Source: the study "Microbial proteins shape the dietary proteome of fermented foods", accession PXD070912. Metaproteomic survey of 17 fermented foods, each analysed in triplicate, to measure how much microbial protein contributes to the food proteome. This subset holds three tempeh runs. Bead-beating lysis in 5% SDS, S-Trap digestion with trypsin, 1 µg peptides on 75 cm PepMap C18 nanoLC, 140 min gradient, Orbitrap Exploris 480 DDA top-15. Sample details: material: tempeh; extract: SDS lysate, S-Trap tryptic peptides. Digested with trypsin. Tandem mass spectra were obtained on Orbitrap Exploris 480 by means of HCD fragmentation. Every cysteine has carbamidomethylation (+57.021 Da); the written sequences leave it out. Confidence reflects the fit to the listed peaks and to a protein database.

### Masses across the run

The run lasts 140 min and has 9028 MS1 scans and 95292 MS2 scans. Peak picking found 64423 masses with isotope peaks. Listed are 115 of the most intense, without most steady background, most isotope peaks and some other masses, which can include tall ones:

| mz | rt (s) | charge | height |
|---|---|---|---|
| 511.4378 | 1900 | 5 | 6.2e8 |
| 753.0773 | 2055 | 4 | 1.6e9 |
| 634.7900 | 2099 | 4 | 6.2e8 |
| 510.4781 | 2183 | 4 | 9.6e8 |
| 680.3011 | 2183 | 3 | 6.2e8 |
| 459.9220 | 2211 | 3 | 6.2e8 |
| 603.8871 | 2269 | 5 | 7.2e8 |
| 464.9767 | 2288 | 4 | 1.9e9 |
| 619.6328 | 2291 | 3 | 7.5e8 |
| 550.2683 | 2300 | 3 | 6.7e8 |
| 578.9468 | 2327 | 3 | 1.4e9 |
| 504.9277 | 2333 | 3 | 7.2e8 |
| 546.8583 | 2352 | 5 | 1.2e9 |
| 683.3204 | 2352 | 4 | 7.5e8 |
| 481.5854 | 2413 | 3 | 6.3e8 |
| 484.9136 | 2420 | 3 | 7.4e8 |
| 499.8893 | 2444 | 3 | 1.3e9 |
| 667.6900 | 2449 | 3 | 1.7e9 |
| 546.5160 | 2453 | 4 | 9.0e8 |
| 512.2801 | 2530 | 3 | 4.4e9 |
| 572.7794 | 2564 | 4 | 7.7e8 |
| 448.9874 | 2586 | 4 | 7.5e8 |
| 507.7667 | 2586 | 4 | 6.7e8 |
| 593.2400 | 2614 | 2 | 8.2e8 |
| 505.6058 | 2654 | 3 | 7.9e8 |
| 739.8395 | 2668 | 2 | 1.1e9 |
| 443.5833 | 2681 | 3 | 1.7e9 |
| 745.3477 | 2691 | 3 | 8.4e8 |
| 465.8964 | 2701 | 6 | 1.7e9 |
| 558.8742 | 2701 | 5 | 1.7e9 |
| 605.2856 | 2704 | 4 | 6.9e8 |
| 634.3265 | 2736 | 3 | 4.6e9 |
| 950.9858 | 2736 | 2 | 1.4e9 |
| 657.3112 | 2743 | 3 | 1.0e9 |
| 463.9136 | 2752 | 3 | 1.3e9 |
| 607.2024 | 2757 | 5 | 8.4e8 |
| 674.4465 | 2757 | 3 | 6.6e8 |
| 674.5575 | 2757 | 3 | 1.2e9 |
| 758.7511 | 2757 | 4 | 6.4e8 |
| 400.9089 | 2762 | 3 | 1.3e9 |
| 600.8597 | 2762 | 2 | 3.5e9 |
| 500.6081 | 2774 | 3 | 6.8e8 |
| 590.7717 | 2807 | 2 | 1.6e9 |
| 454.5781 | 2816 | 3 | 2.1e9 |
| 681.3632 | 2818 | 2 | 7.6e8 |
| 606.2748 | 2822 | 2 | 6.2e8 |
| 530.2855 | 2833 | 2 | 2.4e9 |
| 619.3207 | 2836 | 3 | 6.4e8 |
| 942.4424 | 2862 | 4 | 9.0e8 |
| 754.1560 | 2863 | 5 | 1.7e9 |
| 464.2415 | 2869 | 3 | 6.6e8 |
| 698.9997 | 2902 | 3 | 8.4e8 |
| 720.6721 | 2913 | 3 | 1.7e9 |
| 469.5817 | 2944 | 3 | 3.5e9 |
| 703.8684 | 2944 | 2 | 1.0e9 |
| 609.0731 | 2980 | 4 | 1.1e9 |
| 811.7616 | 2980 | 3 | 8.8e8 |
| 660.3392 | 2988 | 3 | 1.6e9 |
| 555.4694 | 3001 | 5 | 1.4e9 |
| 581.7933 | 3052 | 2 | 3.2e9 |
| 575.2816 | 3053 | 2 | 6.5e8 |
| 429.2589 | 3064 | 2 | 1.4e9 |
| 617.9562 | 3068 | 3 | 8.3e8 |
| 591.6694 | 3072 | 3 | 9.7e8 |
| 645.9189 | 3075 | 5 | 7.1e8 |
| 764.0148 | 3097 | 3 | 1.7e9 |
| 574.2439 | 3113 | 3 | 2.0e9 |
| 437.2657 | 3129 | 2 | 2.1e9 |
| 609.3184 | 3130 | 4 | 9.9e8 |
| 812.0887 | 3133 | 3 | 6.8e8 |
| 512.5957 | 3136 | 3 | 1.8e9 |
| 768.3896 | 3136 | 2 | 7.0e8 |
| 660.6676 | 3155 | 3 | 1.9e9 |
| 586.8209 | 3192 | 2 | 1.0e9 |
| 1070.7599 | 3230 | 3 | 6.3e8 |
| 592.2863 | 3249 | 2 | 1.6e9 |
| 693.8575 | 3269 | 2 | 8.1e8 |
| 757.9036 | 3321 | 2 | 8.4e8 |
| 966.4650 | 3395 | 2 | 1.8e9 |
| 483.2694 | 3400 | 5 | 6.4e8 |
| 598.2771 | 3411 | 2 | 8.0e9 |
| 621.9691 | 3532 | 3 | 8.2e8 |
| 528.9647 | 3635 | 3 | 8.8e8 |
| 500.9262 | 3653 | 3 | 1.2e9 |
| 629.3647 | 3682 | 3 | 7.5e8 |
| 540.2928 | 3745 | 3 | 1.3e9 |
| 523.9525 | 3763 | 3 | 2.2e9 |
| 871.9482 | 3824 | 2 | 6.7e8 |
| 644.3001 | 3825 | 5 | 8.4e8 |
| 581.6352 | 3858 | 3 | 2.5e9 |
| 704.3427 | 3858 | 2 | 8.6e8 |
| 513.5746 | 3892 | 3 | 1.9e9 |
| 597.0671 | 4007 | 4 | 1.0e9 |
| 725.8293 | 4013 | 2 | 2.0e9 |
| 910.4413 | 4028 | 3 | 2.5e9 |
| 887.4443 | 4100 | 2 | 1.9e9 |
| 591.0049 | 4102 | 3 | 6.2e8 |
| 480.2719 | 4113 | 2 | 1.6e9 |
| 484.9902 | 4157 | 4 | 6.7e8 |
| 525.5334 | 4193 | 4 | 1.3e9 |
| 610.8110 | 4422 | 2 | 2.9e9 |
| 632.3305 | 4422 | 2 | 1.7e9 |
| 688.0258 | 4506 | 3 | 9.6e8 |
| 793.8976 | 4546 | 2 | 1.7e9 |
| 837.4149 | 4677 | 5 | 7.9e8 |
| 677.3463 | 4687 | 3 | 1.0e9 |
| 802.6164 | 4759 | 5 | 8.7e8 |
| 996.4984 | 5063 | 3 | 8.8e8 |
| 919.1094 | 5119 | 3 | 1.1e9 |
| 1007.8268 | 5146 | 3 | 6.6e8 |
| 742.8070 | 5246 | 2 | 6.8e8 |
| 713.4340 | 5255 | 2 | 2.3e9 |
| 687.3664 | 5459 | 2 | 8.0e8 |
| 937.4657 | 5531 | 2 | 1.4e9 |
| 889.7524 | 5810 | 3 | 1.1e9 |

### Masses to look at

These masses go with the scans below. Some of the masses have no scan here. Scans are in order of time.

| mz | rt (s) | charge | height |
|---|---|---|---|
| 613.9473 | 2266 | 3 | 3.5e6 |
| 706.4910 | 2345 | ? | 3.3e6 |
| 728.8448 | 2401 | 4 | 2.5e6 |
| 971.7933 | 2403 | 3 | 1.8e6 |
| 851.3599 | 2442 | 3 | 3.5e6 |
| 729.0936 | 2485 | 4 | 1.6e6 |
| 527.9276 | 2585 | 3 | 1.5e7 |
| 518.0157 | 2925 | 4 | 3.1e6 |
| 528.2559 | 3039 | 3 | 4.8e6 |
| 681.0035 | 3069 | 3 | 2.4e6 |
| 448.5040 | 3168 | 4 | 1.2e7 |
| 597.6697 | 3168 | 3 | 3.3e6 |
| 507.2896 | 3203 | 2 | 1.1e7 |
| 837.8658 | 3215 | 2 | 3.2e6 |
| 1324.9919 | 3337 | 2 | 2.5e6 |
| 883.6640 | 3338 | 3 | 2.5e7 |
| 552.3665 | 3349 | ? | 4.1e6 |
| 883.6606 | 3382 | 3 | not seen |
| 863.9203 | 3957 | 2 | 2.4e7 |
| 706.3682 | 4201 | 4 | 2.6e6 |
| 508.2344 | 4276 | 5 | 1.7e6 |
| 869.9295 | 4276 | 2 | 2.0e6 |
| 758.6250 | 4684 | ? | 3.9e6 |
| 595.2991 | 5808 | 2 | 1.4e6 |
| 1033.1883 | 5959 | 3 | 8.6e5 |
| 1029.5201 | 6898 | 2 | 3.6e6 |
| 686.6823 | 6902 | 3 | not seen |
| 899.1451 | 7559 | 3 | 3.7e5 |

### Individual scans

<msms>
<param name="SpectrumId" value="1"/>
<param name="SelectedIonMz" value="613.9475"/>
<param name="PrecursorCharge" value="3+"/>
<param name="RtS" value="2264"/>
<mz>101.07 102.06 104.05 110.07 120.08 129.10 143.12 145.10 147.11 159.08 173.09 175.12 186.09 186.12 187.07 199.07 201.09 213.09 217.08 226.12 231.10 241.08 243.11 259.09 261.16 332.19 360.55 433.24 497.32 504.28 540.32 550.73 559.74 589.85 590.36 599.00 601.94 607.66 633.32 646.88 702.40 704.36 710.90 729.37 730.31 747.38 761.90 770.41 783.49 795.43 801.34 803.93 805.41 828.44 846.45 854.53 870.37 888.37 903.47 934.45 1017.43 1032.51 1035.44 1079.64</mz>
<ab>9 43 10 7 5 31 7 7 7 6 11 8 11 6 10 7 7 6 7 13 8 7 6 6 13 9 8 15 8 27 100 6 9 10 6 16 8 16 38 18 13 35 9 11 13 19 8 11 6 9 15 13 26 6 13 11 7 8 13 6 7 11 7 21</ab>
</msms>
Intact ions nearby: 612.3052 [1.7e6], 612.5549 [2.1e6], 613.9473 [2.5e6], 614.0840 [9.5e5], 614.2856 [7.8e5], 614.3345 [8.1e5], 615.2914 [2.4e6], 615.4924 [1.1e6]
ID: EETKEMASETAEATANK
Confidence: near certain
Lower-ranked matches: none
Fragment assignments:
147.11,y1+ +K
261.16,y2+ +N
332.19,y3+ +A
433.24,y4+ +T
504.28,y5+ +A
633.32,y6+ +E
704.36,y7+ +A
805.41,y8+ +T
934.45,y9+ +E
259.09,b2+ +EE
1035.44,b9+
129.10,y1-H2O+
241.08,b2-H2O+
730.31,b6-H2O+
801.34,b7-H2O+
888.37,b8-H2O+
1017.43,b9-H2O+
559.74,b10-H2O++
102.06,a1+
231.10,a2+
104.05,imm M

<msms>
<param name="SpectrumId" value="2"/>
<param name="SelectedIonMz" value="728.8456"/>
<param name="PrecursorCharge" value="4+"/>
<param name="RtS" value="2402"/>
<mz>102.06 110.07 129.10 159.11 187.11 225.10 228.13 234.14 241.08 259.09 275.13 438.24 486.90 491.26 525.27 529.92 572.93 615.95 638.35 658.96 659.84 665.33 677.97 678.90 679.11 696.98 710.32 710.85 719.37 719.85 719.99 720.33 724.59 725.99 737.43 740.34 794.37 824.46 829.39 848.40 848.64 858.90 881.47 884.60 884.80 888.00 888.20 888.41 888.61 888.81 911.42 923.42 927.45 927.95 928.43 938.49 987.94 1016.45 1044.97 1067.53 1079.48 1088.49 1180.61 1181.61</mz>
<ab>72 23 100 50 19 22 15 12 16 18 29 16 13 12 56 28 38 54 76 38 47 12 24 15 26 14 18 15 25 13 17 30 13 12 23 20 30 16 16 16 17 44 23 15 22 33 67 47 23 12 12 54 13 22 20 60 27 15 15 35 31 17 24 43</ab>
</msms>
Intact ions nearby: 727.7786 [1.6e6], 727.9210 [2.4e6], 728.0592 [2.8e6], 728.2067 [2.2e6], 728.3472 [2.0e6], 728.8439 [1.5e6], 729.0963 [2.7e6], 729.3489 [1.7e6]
ID: SHGGRKQGQHQQEEEEEGGSVLSGFSK
Confidence: near certain
Lower-ranked matches: none
Fragment assignments:
234.14,y2+ +SK
438.24,y4+ +GF
525.27,y5+ +S
638.35,y6+ +L
881.47,y9+ +GSV
938.49,y10+ +G
1067.53,y11+ +E
225.10,b2+ +SH
665.33,b12++
486.90,b13+++ +E
794.37,b14++ +E
529.92,b14+++
858.90,b15++ +E
572.93,b15+++
923.42,b16++ +E
615.95,b16+++
987.94,b17++ +E
658.96,b17+++
1016.45,b18++ +G
677.97,b18+++
1044.97,b19++ +G
696.98,b19+++
1088.49,b20++ +S
725.99,b20+++
129.10,y1-H2O+
911.42,y17-H2O++
1079.48,b20-H2O++
724.59,p-NH3++++
159.11,internal SV-CO
187.11,internal SV
241.08,internal EE-H2O
259.09,internal EE
102.06,imm E
110.07,imm H

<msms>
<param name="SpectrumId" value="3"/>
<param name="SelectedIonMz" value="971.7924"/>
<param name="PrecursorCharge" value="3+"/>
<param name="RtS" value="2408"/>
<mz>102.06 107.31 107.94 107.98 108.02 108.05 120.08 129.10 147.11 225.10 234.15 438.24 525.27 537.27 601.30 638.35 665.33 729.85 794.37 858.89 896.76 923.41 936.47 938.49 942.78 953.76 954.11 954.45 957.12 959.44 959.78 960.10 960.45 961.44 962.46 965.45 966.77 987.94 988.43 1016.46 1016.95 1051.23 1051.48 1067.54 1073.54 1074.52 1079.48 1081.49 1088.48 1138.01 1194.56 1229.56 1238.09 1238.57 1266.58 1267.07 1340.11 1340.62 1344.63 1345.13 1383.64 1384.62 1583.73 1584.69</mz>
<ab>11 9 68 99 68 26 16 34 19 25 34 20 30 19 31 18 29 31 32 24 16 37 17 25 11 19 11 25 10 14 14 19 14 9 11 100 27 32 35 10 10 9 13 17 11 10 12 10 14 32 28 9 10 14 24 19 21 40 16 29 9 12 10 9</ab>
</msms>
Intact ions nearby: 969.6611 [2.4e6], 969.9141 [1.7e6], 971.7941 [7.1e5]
ID: SHGGRKQGQHQQEEEEEGGSVLSGFSK isolated at M+1
Confidence: near certain
Lower-ranked matches: none
Fragment assignments:
147.11,y1+ +K
234.15,y2+ +S
438.24,y4+ +GF
525.27,y5+ +S
638.35,y6+ +L
938.49,y10+
1067.54,y11+ +E
1583.73,y15+
1081.49,y20++
1344.63,y25++
896.76,y25+++
225.10,b2+ +SH
936.47,b9+
1073.54,b10+ +H
537.27,b10++
601.30,b11++ +Q
665.33,b12++ +Q
729.85,b13++ +E
794.37,b14++ +E
858.89,b15++ +E
923.41,b16++ +E
987.94,b17++ +E
1016.46,b18++ +G
1088.48,b20++ +GS
1138.01,b21++ +V
1194.56,b22++ +L
1266.58,b24++ +SG
1340.11,b25++ +F
1383.64,b26++ +S
129.10,y1-H2O+
1079.48,b20-H2O++
1229.56,b23-NH3++
965.45,p-H2O+++
102.06,imm E
120.08,imm F
1340.62,b25++ M+1
1345.13,y25++ M+1

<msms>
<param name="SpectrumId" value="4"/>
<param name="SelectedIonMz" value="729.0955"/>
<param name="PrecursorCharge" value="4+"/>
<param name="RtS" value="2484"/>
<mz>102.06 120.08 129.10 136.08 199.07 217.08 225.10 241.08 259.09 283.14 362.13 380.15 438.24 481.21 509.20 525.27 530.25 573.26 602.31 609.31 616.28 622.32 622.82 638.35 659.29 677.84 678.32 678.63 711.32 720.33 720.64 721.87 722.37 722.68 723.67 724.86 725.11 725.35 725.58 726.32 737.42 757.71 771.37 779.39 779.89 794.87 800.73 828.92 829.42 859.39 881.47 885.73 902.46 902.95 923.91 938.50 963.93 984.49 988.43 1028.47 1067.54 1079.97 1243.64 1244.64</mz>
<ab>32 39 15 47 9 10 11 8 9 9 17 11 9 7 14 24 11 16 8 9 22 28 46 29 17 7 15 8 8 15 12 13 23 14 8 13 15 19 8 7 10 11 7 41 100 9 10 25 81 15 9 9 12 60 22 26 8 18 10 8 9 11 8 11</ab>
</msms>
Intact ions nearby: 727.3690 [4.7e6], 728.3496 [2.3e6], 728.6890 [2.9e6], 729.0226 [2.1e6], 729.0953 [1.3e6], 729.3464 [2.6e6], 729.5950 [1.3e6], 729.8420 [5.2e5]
ID: SHGGRKQGQHQ[Deamidated]QEEEEEGGSVLSGFSK
Confidence: long shot
Lower-ranked matches: SHGGRKQGQHQQ[Deamidated]EEEEEGGSVLSGFSK (long shot); SHGGRKQ[Deamidated]GQHQQEEEEEGGSVLSGFSK (long shot); SHGGRKQGQ[Deamidated]HQQEEEEEGGSVLSGFSK (long shot)
These differ only in where the modification sits.
Fragment assignments for the leading candidate:
438.24,y4+
525.27,y5+ +S
638.35,y6+ +L
737.42,y7+ +V
881.47,y9+ +GS
938.50,y10+ +G
1067.54,y11+ +E
225.10,b2+ +SH
794.87,b14++
530.25,b14+++
859.39,b15++ +E
573.26,b15+++
923.91,b16++ +E
616.28,b16+++
988.43,b17++ +E
659.29,b17+++
726.32,b20+++ +GGS
129.10,y1-H2O+
1079.97,b20-H2O++
102.06,imm E
120.08,imm F

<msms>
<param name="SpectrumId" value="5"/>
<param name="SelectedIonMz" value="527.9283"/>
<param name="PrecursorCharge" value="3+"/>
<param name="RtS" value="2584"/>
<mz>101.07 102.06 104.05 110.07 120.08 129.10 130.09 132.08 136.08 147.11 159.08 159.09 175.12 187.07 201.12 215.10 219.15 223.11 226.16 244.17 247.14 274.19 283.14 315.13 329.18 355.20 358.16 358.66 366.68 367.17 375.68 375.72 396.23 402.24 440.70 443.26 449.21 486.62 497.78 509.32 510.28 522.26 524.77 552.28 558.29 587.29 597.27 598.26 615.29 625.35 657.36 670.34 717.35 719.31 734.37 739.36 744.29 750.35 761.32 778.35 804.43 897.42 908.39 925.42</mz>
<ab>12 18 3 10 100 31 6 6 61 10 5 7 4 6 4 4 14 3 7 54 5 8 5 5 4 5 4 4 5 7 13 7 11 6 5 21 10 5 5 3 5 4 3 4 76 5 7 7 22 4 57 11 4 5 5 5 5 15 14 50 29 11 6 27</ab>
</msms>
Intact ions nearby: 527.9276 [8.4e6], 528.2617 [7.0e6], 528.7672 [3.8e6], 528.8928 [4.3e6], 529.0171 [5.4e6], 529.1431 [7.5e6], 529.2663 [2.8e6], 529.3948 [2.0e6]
ID: NQRESYFVDAQPK
Confidence: near certain
Lower-ranked matches: none
Fragment assignments:
147.11,y1+ +K
244.17,y2+ +P
443.26,y4+ +AQ
558.29,y5+ +D
657.36,y6+ +V
329.18,y6++
804.43,y7+ +F
670.34,y11++
734.37,y12++ +Q
615.29,b5+
778.35,b6+ +Y
925.42,b7+ +F
129.10,y1-H2O+
130.09,y1-NH3+
226.16,y2-H2O+
355.20,y3-NH3+
597.27,b5-H2O+
598.26,b5-NH3+
761.32,b6-NH3+
908.39,b7-NH3+
587.29,a5+
750.35,a6+
897.42,a7+
159.08,internal DA-CO
187.07,internal DA
215.10,internal VD
219.15,internal FV-CO
247.14,internal FV
315.13,internal DAQ
101.07,imm Q
102.06,imm E
120.08,imm F
136.08,imm Y

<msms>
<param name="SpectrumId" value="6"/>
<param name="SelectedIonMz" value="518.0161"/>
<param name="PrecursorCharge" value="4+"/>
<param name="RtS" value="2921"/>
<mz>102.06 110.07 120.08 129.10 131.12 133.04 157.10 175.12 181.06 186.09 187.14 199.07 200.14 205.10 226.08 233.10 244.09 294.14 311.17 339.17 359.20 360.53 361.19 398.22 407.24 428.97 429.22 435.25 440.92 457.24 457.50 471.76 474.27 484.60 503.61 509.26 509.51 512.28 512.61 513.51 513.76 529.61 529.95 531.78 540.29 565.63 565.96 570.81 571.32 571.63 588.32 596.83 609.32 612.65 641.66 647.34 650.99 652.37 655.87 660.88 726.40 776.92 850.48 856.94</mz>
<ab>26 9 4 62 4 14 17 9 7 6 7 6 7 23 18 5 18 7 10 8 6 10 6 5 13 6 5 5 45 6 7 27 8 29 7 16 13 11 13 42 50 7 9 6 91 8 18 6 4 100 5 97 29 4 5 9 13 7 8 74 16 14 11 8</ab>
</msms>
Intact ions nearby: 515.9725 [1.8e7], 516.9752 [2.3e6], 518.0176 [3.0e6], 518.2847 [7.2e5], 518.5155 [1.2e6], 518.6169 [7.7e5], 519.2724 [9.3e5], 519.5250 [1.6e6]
ID: ENICTMKLHENIARPSR
Confidence: near certain
Lower-ranked matches: none
Fragment assignments:
175.12,y1+ +R
359.20,y3+ +PS
407.24,y7++
471.76,y8++ +E
540.29,y9++ +H
360.53,y9+++
596.83,y10++ +L
398.22,y10+++
660.88,y11++ +K
440.92,y11+++
726.40,y12++ +M
484.60,y12+++
776.92,y13++ +T
856.94,y14++ +C
571.63,y14+++
428.97,y14++++
609.32,y15+++ +I
457.24,y15++++
647.34,y16+++ +N
244.09,b2+ +EN
531.78,y9-NH3++
588.32,y10-NH3++
652.37,y11-NH3++
226.08,b2-H2O+
339.17,b3-H2O+
102.06,a1+
513.51,p-H2O++++
513.76,p-NH3++++
205.10,internal TM-CO
233.10,internal TM
361.19,internal TMK
474.27,internal TMKL
110.07,imm H
133.04,imm C(cam)
429.22,y14++++ M+1
457.50,y15++++ M+1

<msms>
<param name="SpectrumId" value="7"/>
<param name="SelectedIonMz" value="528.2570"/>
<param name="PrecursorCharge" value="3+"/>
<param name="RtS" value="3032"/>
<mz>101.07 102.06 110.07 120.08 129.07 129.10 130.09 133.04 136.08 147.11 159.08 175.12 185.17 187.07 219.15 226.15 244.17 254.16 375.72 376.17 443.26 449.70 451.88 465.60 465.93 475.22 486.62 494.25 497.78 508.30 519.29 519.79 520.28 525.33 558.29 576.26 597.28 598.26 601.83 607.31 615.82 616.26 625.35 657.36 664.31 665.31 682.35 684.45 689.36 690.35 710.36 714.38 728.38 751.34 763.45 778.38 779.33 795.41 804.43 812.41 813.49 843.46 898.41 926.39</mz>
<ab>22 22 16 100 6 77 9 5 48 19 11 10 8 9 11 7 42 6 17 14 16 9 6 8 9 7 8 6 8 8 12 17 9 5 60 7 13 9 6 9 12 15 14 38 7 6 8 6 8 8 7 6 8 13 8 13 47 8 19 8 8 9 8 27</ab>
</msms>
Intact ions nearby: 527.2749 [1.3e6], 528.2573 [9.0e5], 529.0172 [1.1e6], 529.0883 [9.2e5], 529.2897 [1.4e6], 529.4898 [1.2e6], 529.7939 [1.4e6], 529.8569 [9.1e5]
Compared with scan 5, the neutral mass is about 0.99 Da heavier. Recurring here: that scan's y1+, y2+, y4+, y5+, y6+ and y7+. Shifted by that mass: scan 5's b6+ to 779.33.
ID: N[Deamidated]QRESYFVDAQPK
Confidence: very likely
Lower-ranked matches: NQ[Deamidated]RESYFVDAQPK (long shot)
These differ only in where the modification sits.
Fragment assignments for the leading candidate:
147.11,y1+ +K
244.17,y2+ +P
443.26,y4+ +AQ
558.29,y5+ +D
657.36,y6+ +V
804.43,y7+ +F
779.33,b6+
129.10,y1-H2O+
130.09,y1-NH3+
226.15,y2-H2O+
598.26,b5-H2O+
751.34,a6+
159.08,internal DA-CO
187.07,internal DA
101.07,imm Q
102.06,imm E
120.08,imm F
136.08,imm Y

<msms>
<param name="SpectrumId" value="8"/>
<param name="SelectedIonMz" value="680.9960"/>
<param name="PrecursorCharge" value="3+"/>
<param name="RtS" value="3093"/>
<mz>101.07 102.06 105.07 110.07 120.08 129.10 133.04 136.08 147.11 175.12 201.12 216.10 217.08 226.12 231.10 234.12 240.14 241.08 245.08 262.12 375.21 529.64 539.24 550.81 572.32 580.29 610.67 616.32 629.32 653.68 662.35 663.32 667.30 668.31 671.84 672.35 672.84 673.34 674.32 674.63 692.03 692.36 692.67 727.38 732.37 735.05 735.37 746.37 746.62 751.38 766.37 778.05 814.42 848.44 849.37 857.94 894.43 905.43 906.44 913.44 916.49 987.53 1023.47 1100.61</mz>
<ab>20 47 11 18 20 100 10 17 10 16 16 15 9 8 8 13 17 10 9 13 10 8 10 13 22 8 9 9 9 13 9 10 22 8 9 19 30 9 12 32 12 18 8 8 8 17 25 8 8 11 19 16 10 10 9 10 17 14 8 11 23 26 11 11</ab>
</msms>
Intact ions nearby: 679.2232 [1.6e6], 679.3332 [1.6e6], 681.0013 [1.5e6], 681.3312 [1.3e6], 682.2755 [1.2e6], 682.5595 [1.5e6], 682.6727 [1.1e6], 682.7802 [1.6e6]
ID: SQPQHGQAALEQVQCFGR
Confidence: near certain
Lower-ranked matches: none
Fragment assignments:
175.12,y1+ +R
539.24,y4+ +CFG
667.30,y5+ +Q
766.37,y6+ +V
894.43,y7+ +Q
1023.47,y8+ +E
732.37,y13++
913.44,y16++ +PQH
216.10,b2+ +SQ
905.43,b9+
101.07,imm Q
102.06,imm E
110.07,imm H
120.08,imm F
133.04,imm C(cam)

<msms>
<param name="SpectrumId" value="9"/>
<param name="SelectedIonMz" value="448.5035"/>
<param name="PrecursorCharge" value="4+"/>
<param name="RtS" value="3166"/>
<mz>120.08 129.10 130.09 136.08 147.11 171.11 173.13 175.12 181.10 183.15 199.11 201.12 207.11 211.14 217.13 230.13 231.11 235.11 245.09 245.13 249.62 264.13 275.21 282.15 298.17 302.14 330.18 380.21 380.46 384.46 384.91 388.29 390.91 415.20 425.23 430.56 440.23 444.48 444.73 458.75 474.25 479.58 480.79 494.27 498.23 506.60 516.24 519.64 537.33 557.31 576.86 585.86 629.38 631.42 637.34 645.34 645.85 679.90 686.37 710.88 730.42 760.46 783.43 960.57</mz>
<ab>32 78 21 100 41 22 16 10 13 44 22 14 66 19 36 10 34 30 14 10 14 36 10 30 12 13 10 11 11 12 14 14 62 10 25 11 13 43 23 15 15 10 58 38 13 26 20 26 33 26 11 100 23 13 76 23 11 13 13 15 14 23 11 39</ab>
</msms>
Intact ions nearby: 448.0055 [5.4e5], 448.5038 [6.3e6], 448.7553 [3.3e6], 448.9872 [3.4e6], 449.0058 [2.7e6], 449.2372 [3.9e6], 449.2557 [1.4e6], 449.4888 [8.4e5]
ID: YAPTTSPLSIEKDIKK
Confidence: near certain
Lower-ranked matches: none
Fragment assignments:
147.11,y1+ +K
275.21,y2+ +K
388.29,y3+ +I
631.42,y5+ +KD
211.14,y5+++
760.46,y6+ +E
960.57,y8+ +SI
480.79,y8++
537.33,y9++ +L
585.86,y10++ +P
390.91,y10+++
629.38,y11++ +S
679.90,y12++ +T
730.42,y13++ +T
519.64,y14+++ +P
235.11,b2+ +YA
129.10,y1-H2O+
130.09,y1-NH3+
576.86,y10-H2O++
415.20,b4-H2O+
516.24,b5-H2O+
207.11,a2+
171.11,internal PT-CO
173.13,internal LS-CO
181.10,internal PT-H2O
199.11,internal PT
201.12,internal LS
298.17,internal SPL
136.08,imm Y

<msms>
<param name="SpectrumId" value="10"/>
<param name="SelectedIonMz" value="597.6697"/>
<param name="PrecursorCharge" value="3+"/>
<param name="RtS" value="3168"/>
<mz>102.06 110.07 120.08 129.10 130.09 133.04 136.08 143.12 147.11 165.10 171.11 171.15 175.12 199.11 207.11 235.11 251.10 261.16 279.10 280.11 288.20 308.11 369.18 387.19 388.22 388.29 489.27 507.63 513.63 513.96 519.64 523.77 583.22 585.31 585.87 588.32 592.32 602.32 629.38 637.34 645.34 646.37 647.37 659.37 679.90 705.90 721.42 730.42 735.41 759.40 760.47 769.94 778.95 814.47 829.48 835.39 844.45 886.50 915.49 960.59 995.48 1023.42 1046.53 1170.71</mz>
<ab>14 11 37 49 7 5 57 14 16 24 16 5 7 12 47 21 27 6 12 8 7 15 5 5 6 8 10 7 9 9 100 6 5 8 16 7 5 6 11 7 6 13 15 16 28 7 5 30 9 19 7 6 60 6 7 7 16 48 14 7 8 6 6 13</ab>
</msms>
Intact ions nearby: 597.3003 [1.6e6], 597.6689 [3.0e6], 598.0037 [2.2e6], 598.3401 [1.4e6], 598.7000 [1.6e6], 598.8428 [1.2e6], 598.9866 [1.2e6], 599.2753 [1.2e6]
The same neutral mass as scan 9, at another charge and at about the same time. Shared peaks include scan 9's y1+, y3+, y6+, y10++, y11++, y12++, y13++ and y14+++.
ID: YAPTTSPLSIEKDIKK
Confidence: near certain
Lower-ranked matches: none
Fragment assignments:
147.11,y1+ +K
388.29,y3+ +IK
760.47,y6+ +EKD
1170.71,y10+
585.87,y10++
629.38,y11++ +S
679.90,y12++ +T
730.42,y13++ +T
778.95,y14++ +P
519.64,y14+++
814.47,y15++ +A
235.11,b2+ +YA
129.10,y1-H2O+
130.09,y1-NH3+
721.42,y13-H2O++
769.94,y14-H2O++
207.11,a2+
387.19,internal PTTS
102.06,imm E
136.08,imm Y

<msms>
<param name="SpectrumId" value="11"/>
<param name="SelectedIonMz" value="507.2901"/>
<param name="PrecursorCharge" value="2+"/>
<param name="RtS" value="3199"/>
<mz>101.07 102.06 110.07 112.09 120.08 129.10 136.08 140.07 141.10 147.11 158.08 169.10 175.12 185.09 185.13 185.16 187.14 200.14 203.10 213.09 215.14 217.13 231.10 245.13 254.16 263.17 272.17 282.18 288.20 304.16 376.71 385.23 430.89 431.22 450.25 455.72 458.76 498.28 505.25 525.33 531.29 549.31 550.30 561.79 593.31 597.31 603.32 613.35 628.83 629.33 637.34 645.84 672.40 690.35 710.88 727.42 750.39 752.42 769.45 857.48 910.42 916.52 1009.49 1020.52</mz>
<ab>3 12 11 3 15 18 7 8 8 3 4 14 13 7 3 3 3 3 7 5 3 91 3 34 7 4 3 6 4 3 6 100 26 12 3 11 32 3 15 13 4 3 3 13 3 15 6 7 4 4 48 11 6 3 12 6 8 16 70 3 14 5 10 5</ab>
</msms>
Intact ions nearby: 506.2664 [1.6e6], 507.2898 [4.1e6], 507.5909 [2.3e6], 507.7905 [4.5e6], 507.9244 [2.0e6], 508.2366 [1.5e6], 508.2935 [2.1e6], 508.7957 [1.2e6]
ID: PFPFPRPR
Confidence: near certain
Lower-ranked matches: none
Fragment assignments:
175.12,y1+ +R
272.17,y2+ +P
525.33,y4+ +PR
263.17,y4++
672.40,y5+ +F
769.45,y6+ +P
385.23,y6++
916.52,y7+ +F
458.76,y7++
245.13,b2+ +PF
254.16,y2-H2O+
752.42,y6-NH3+
376.71,y6-NH3++
450.25,y7-NH3++
217.13,a2+
498.28,p-H2O++
112.09,imm R-NH3
120.08,imm F

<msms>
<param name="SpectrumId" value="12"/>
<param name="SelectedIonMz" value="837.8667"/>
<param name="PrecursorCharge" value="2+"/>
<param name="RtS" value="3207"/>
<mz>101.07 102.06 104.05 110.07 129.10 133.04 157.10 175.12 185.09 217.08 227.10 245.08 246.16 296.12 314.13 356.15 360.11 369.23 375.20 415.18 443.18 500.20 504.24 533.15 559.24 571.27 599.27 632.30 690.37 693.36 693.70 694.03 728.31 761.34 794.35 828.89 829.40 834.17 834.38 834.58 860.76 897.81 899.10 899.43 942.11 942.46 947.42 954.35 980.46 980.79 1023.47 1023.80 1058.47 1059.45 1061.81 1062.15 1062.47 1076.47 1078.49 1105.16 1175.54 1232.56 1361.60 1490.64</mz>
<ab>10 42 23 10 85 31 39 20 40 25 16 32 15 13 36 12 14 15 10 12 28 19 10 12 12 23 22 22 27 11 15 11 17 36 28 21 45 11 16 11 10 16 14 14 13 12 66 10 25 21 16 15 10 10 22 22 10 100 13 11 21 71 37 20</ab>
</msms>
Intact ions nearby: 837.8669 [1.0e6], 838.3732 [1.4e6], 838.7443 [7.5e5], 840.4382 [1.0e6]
ID: SPEEGVEWEQEEAR
Confidence: near certain
Lower-ranked matches: none
Fragment assignments:
175.12,y1+ +R
246.16,y2+ +A
375.20,y3+ +E
504.24,y4+ +E
632.30,y5+ +Q
761.34,y6+ +E
947.42,y7+ +W
1076.47,y8+ +E
1175.54,y9+ +V
1232.56,y10+ +G
1361.60,y11+ +E
1490.64,y12+ +E
794.35,y13++ +P
185.09,b2+ +SP
314.13,b3+ +E
443.18,b4+ +E
500.20,b5+ +G
599.27,b6+ +V
728.31,b7+ +E
1058.47,y8-H2O+
1059.45,y8-NH3+
296.12,b3-H2O+
157.10,a2+
415.18,a4+
571.27,a6+
227.10,internal PE
101.07,imm Q
102.06,imm E

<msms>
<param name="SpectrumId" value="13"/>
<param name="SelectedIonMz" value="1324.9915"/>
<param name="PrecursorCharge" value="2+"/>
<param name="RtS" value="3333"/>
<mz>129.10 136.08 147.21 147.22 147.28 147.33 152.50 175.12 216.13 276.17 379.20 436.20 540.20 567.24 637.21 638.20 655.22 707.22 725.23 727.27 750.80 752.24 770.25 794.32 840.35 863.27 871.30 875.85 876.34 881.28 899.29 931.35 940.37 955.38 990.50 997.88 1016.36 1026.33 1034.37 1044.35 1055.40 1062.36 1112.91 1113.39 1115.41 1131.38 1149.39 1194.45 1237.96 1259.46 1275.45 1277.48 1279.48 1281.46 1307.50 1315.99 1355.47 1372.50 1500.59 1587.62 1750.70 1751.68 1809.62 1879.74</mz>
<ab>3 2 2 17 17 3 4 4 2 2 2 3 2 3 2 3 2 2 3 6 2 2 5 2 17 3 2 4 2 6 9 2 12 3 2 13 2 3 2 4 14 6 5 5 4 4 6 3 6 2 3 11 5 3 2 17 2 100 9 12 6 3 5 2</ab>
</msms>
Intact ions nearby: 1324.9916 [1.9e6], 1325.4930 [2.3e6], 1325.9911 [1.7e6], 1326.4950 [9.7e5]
ID: SSSYDDDEYSKPCCDLCMCTR
Confidence: near certain
Lower-ranked matches: none
Fragment assignments:
175.12,y1+ +R
276.17,y2+ +T
436.20,y3+ +C
567.24,y4+ +M
727.27,y5+ +C
840.35,y6+ +L
955.38,y7+ +D
1115.41,y8+ +C
1275.45,y9+ +C
1372.50,y10+ +P
1500.59,y11+ +K
750.80,y11++
1587.62,y12+ +S
794.32,y12++
1750.70,y13+ +Y
875.85,y13++
1879.74,y14+ +E
940.37,y14++
997.88,y15++ +D
1055.40,y16++ +D
1112.91,y17++ +D
1194.45,y18++ +Y
1237.96,y19++ +S
1281.46,y20++ +S
540.20,b5+
655.22,b6+ +D
770.25,b7+ +D
899.29,b8+ +E
1062.36,b9+ +Y
1149.39,b10+ +S
1277.48,b11+ +K
1809.62,b15+
1355.47,y10-NH3+
931.35,y14-H2O++
637.21,b6-H2O+
752.24,b7-H2O+
881.28,b8-H2O+
1044.35,b9-H2O+
1131.38,b10-H2O+
1259.46,b11-H2O+
871.30,a8+
1034.37,a9+
1315.99,p-H2O++
216.13,internal SK
136.08,imm Y

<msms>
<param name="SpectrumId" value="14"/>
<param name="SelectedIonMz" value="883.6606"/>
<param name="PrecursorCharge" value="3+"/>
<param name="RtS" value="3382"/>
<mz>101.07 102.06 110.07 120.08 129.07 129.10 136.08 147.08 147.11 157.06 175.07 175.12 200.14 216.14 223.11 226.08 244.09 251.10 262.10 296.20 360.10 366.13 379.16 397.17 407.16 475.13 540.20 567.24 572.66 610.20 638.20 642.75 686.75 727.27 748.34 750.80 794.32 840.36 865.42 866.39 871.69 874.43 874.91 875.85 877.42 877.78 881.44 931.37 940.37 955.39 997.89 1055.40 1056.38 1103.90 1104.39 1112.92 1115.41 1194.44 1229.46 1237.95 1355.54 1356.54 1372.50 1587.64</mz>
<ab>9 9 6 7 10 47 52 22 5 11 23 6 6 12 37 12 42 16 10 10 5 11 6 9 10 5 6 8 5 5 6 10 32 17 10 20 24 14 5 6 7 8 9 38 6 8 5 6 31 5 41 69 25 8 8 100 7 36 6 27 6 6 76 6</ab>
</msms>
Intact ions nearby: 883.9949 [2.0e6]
Same neutral mass as scan 13, in a different charge state. The peaks in common include scan 13's y12+, y12++, y13++, y14++, y15++, y16++, y17++ and y18++.
ID: SSSYDDDEYSKPCCDLCMCTR
Confidence: near certain
Lower-ranked matches: none
Fragment assignments:
175.12,y1+ +R
567.24,y4+ +MCT
727.27,y5+ +C
840.36,y6+ +L
955.39,y7+ +D
1115.41,y8+ +C
1372.50,y10+ +PC
686.75,y10++
750.80,y11++ +K
1587.64,y12+ +S
794.32,y12++
875.85,y13++ +Y
940.37,y14++ +E
997.89,y15++ +D
1055.40,y16++ +D
1112.92,y17++ +D
1194.44,y18++ +Y
175.07,b2+ +SS
262.10,b3+ +S
540.20,b5+ +YD
931.37,y14-H2O++
1103.90,y17-H2O++
1104.39,y17-NH3++
157.06,b2-H2O+
244.09,b3-H2O+
407.16,b4-H2O+
1356.54,b12-H2O+
147.08,a2+
216.14,internal SK
223.11,internal SY-CO
251.10,internal SY
360.10,internal DDE
366.13,internal SYD
475.13,internal DDDE
102.06,imm E
136.08,imm Y

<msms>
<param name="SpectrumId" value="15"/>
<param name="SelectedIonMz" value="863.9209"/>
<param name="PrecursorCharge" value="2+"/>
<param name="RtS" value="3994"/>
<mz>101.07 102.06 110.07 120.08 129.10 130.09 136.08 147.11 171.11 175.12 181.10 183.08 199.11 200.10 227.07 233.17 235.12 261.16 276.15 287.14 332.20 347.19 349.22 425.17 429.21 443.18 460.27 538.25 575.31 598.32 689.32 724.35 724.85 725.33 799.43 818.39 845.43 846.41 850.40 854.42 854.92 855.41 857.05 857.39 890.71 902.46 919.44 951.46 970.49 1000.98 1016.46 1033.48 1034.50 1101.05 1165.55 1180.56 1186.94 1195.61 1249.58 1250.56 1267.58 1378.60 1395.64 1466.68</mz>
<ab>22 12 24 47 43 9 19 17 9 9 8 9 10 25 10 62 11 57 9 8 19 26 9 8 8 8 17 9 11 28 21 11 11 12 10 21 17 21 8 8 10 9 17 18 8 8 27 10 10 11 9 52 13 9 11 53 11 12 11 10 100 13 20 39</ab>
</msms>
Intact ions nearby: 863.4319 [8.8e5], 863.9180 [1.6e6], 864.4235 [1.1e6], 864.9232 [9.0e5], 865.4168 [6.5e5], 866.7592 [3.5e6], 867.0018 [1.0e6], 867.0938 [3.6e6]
ID: FLAQSFNTNEDIAEK
Confidence: near certain
Lower-ranked matches: none
Fragment assignments:
147.11,y1+ +K
276.15,y2+ +E
347.19,y3+ +A
575.31,y5+ +DI
818.39,y7+ +NE
919.44,y8+ +T
1033.48,y9+ +N
1180.56,y10+ +F
1395.64,y12+ +QS
1466.68,y13+ +A
261.16,b2+ +FL
332.20,b3+ +A
129.10,y1-H2O+
130.09,y1-NH3+
1016.46,y9-NH3+
1249.58,y11-H2O+
1250.56,y11-NH3+
1378.60,y12-NH3+
689.32,y12-H2O++
725.33,y13-NH3++
233.17,a2+
854.92,p-H2O++
855.41,p-NH3++
200.10,internal AQ
287.14,internal AQS
101.07,imm Q
102.06,imm E
120.08,imm F

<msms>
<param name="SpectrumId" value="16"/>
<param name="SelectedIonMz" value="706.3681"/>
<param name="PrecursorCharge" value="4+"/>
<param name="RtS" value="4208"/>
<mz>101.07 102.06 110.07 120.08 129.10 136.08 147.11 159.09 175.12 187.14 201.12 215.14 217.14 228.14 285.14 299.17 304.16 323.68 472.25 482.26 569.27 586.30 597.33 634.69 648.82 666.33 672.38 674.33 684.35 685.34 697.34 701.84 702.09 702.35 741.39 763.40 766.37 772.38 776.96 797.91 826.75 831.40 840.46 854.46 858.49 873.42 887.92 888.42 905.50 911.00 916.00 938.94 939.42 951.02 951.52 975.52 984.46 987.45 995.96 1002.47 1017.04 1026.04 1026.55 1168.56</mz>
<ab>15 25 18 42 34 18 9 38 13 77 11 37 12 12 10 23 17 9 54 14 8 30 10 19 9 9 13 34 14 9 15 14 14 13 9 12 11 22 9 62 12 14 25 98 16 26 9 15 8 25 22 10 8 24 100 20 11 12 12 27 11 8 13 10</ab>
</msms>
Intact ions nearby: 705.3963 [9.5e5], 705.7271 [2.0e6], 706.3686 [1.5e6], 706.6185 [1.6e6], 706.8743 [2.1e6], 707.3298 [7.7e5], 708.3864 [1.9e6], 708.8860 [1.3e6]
ID: LNALKPDNRIESEGGLIETWNPNNK
Confidence: very likely
Lower-ranked matches: none
Fragment assignments:
147.11,y1+ +K
472.25,y4+ +PNN
586.30,y5+ +N
772.38,y6+ +W
873.42,y7+ +T
1002.47,y8+ +E
228.14,b2+ +LN
299.17,b3+ +A
797.91,b15++
854.46,b16++ +L
911.00,b17++ +I
975.52,b18++ +E
1026.04,b19++ +T
129.10,y1-H2O+
569.27,y5-NH3+
285.14,y5-NH3++
984.46,y8-H2O+
1017.04,b19-H2O++
102.06,imm E
159.09,imm W

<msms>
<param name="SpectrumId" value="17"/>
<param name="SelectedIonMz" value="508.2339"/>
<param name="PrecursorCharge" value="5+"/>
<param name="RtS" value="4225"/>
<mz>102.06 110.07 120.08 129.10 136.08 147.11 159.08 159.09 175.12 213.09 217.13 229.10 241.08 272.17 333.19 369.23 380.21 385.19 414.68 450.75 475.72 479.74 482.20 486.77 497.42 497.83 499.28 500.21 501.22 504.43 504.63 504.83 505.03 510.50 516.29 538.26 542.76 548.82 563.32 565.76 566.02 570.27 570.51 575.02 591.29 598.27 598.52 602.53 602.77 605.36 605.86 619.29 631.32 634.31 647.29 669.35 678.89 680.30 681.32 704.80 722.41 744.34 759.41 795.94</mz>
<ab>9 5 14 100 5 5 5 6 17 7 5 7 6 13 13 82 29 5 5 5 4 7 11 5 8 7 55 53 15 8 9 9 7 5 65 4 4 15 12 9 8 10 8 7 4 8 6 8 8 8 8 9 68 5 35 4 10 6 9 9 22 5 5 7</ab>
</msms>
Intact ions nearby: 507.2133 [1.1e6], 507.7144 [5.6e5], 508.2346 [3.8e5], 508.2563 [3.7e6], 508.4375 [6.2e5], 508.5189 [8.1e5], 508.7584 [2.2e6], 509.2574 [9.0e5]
ID: unidentified

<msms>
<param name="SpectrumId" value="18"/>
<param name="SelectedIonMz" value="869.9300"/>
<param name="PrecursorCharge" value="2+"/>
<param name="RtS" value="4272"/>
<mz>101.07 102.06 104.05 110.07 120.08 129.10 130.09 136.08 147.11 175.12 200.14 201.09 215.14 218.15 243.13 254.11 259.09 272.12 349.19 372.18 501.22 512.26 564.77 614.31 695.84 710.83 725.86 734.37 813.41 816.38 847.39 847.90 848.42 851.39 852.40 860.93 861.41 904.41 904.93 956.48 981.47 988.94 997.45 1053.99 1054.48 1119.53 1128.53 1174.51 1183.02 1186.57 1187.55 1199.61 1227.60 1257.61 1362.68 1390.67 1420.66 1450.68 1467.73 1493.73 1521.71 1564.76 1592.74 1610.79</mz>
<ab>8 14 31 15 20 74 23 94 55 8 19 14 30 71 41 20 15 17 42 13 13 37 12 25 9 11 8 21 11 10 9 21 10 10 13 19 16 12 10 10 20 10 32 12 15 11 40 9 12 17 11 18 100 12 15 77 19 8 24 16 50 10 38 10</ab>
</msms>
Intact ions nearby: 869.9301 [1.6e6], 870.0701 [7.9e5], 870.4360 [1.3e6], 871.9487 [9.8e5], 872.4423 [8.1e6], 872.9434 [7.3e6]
ID: [Acetyl]-ASAPTPREEFVYMAK
Confidence: near certain
Lower-ranked matches: none
Fragment assignments:
147.11,y1+ +K
218.15,y2+ +A
349.19,y3+ +M
512.26,y4+ +Y
1467.73,y12+
734.37,y12++
813.41,y14++ +SA
201.09,b2+ +[Acetyl]-AS
272.12,b3+ +A
981.47,b9+
1128.53,b10+ +F
564.77,b10++
1227.60,b11+ +V
614.31,b11++
1390.67,b12+ +Y
695.84,b12++
1521.71,b13+ +M
1592.74,b14+ +A
129.10,y1-H2O+
130.09,y1-NH3+
200.14,y2-H2O+
725.86,y12-NH3++
254.11,b3-H2O+
1199.61,a11+
1362.68,a12+
860.93,p-H2O++
861.41,p-NH3++
259.09,internal EE
102.06,imm E
104.05,imm M
120.08,imm F
136.08,imm Y

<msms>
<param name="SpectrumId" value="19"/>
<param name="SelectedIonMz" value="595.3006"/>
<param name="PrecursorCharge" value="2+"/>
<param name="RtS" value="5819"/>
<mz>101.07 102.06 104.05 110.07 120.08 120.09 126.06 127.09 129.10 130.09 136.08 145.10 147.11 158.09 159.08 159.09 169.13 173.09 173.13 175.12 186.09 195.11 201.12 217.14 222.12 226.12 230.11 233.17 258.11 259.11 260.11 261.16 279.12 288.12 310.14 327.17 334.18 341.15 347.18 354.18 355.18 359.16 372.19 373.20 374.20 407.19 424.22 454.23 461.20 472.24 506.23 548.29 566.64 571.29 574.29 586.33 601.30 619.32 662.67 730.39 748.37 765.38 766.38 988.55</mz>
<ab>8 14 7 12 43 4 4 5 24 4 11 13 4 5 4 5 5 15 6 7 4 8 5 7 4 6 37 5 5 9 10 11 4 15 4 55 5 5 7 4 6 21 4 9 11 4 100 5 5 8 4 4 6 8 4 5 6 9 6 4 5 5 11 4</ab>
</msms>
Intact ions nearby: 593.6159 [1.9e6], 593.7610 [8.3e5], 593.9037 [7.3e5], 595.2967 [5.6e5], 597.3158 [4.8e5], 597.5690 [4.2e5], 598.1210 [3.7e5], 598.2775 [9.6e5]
ID: TADAIFFPPPN
Confidence: near certain
Lower-ranked matches: none
Fragment assignments:
230.11,y2+ +PN
327.17,y3+ +P
424.22,y4+ +P
571.29,y5+ +F
173.09,b2+ +TA
288.12,b3+ +D
359.16,b4+ +A
472.24,b5+ +I
619.32,b6+ +F
766.38,b7+ +F
310.14,y3-NH3+
407.19,y4-NH3+
341.15,b4-H2O+
454.23,b5-H2O+
601.30,b6-H2O+
748.37,b7-H2O+
145.10,a2+
195.11,internal PP
233.17,internal IF-CO
258.11,internal ADA
261.16,internal IF
120.08,imm F

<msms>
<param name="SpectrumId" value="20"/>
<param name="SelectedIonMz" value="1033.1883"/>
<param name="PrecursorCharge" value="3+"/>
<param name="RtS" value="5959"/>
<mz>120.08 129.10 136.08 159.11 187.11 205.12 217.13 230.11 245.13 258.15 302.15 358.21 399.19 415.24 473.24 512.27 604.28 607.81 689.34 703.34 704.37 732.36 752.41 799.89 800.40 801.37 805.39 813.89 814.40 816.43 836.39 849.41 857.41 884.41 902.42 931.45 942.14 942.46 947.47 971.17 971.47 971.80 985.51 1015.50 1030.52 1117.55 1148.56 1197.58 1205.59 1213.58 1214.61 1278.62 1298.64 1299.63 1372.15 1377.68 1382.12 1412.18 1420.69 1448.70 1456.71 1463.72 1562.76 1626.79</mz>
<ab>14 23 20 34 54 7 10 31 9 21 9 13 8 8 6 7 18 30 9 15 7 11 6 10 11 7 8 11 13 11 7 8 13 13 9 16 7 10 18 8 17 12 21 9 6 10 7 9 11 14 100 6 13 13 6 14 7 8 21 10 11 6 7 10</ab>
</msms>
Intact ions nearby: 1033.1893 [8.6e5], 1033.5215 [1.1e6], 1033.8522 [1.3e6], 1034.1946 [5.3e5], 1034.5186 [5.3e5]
ID: SVAPFGLCFNSNKINAYPSVDLVMDKPN
Confidence: very likely
Lower-ranked matches: none
Fragment assignments:
230.11,y2+ +PN
358.21,y3+ +K
473.24,y4+ +D
604.28,y5+ +M
703.34,y6+ +V
816.43,y7+ +L
931.45,y8+ +D
1030.52,y9+ +V
1117.55,y10+ +S
1214.61,y11+ +P
607.81,y11++
1377.68,y12+ +Y
689.34,y12++
1448.70,y13+ +A
1562.76,y14+ +N
1213.58,y21++
1298.64,y23++ +GL
1372.15,y24++ +F
1420.69,y25++ +P
947.47,y25+++
187.11,b2+ +SV
258.15,b3+ +A
942.46,b17++
1197.58,y11-NH3+
1412.18,y25-NH3++
814.40,b8-H2O+
159.11,a2+
217.13,internal PF-CO
245.13,internal PF
302.15,internal PFG
399.19,internal PSVD
415.24,internal VAPF
512.27,internal PSVDL
120.08,imm F
136.08,imm Y

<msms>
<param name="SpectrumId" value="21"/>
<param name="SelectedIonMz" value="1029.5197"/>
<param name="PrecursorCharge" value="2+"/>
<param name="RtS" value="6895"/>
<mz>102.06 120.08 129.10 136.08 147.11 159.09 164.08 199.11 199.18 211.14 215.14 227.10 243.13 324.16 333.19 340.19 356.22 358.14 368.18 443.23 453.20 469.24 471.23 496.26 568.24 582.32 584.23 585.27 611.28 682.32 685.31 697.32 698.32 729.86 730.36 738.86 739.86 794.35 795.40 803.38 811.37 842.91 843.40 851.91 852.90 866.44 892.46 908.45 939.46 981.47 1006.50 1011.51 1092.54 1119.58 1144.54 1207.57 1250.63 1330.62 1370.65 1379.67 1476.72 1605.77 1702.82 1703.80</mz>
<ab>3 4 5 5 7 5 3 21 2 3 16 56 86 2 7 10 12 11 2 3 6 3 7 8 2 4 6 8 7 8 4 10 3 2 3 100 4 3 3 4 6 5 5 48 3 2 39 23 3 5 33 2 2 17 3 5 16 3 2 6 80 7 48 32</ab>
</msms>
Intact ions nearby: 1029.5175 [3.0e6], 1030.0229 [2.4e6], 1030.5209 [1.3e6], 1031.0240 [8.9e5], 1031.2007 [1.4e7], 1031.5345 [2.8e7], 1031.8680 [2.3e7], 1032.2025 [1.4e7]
ID: LEIPEPEMINPLADYWK
Confidence: near certain
Lower-ranked matches: none
Fragment assignments:
147.11,y1+ +K
333.19,y2+ +W
496.26,y3+ +Y
611.28,y4+ +D
682.32,y5+ +A
795.40,y6+ +L
892.46,y7+ +P
1006.50,y8+ +N
1119.58,y9+ +I
1250.63,y10+ +M
1379.67,y11+ +E
1476.72,y12+ +P
738.86,y12++
1605.77,y13+ +E
803.38,y13++
1702.82,y14+ +P
851.91,y14++
908.45,y15++ +I
243.13,b2+ +LE
356.22,b3+ +I
939.46,b8+
129.10,y1-H2O+
729.86,y12-H2O++
842.91,y14-H2O++
843.40,y14-NH3++
215.14,a2+
199.11,internal PE-CO
211.14,internal IP
227.10,internal PE
324.16,internal PEP
340.19,internal EIP
358.14,internal PEM
453.20,internal PEPE
471.23,internal PEMI
584.23,internal PEPEM
585.27,internal PEMIN
697.32,internal PEPEMI
102.06,imm E
136.08,imm Y
159.09,imm W
730.36,y12-H2O++ M+1

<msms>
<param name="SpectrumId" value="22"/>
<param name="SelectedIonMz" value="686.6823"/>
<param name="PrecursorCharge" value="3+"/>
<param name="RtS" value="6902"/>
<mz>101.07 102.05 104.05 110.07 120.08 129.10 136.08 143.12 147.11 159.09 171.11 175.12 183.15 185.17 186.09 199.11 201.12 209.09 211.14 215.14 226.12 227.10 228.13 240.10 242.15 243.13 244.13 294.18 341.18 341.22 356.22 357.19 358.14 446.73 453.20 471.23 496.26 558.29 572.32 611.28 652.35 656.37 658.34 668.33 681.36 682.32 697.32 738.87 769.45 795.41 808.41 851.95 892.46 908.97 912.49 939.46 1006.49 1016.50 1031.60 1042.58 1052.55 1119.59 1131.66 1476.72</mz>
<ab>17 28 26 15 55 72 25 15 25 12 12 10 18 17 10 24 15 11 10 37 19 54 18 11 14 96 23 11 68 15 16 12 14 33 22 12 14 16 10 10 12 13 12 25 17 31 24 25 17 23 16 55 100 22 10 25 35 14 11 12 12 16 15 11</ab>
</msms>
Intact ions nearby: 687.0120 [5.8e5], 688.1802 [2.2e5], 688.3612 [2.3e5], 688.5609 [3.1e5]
The same neutral mass as scan 21, at another charge and at about the same time. Shared peaks include scan 21's y4+, y5+, y6+, y7+, y8+, y9+, y12+ and y12++.
ID: LEIPEPEMINPLADYWK
Confidence: near certain
Lower-ranked matches: none
Fragment assignments:
147.11,y1+ +K
496.26,y3+ +YW
611.28,y4+ +D
682.32,y5+ +A
795.41,y6+ +L
892.46,y7+ +P
446.73,y7++
1006.49,y8+ +N
1119.59,y9+ +I
1476.72,y12+ +PEM
738.87,y12++
243.13,b2+ +LE
356.22,b3+ +I
808.41,b7+
939.46,b8+ +M
1052.55,b9+ +I
129.10,y1-H2O+
215.14,a2+
358.14,internal PEM
453.20,internal PEPE
471.23,internal PEMI
102.05,imm E
104.05,imm M
136.08,imm Y
159.09,imm W

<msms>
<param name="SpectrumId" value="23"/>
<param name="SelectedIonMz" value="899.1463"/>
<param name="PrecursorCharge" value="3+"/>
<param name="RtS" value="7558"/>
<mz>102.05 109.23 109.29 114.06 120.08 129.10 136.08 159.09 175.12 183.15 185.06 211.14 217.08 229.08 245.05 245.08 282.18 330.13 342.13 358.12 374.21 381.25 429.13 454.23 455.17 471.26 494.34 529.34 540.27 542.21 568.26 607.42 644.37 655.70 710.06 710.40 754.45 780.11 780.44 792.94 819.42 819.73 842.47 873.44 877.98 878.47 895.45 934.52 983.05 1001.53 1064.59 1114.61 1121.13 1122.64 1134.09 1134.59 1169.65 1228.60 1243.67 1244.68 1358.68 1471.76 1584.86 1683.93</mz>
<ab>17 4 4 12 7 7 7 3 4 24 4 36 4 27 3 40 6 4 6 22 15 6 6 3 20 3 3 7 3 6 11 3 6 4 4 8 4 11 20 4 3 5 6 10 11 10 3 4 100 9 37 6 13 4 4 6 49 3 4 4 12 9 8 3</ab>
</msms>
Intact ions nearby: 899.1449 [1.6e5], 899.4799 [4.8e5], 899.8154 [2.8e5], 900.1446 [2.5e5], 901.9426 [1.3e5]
ID: [Acetyl]-ADEPLYPIAVLIDELKNDDIQLR
Confidence: near certain
Lower-ranked matches: none
Fragment assignments:
175.12,y1+ +R
529.34,y4+ +IQL
644.37,y5+ +D
873.44,y7+ +ND
1001.53,y8+ +K
1114.61,y9+ +L
1243.67,y10+ +E
1358.68,y11+ +D
1471.76,y12+ +I
1584.86,y13+ +L
792.94,y13++
1683.93,y14+ +V
842.47,y14++
877.98,y15++ +A
934.52,y16++ +I
983.05,y17++ +P
1064.59,y18++ +Y
1121.13,y19++ +L
1169.65,y20++ +P
114.06,b1+ +[Acetyl]-A
229.08,b2+ +D
358.12,b3+ +E
455.17,b4+ +P
568.26,b5+ +L
330.13,a3+
540.27,a5+
183.15,internal PL-CO
211.14,internal PL
217.08,internal DE-CO
245.08,internal DE
282.18,internal PIA
342.13,internal DEP
374.21,internal PLY
381.25,internal PIAV
471.26,internal PLYP
494.34,internal PIAVL
102.05,imm E
136.08,imm Y
1244.68,y10+ M+1

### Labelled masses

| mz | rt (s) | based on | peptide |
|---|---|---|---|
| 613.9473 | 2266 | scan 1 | EETKEMASETAEATANK |
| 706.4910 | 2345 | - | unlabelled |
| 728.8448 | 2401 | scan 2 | SHGGRKQGQHQQEEEEEGGSVLSGFSK |
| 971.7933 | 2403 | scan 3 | SHGGRKQGQHQQEEEEEGGSVLSGFSK isolated at M+1 |
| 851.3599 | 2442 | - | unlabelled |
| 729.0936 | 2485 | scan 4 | SHGGRKQGQHQ[Deamidated]QEEEEEGGSVLSGFSK (site uncertain) |
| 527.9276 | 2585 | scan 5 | NQRESYFVDAQPK |
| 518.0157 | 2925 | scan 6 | ENICTMKLHENIARPSR |
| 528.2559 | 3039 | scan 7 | N[Deamidated]QRESYFVDAQPK (site uncertain) |
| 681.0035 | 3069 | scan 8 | SQPQHGQAALEQVQCFGR |
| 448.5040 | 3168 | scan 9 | YAPTTSPLSIEKDIKK |
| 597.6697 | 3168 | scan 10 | YAPTTSPLSIEKDIKK |
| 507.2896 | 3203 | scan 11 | PFPFPRPR |
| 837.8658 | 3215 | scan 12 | SPEEGVEWEQEEAR |
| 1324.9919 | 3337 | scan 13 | SSSYDDDEYSKPCCDLCMCTR |
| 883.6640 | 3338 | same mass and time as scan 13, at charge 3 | SSSYDDDEYSKPCCDLCMCTR |
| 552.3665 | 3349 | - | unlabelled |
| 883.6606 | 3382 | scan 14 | SSSYDDDEYSKPCCDLCMCTR |
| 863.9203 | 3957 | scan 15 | FLAQSFNTNEDIAEK |
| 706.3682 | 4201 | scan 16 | LNALKPDNRIESEGGLIETWNPNNK |
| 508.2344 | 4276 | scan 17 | unlabelled |
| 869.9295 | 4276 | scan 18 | [Acetyl]-ASAPTPREEFVYMAK |
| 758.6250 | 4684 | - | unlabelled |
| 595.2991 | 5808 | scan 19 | TADAIFFPPPN |
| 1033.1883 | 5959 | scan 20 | SVAPFGLCFNSNKINAYPSVDLVMDKPN |
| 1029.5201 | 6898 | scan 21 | LEIPEPEMINPLADYWK |
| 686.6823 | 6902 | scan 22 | LEIPEPEMINPLADYWK |
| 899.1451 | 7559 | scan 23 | [Acetyl]-ADEPLYPIAVLIDELKNDDIQLR |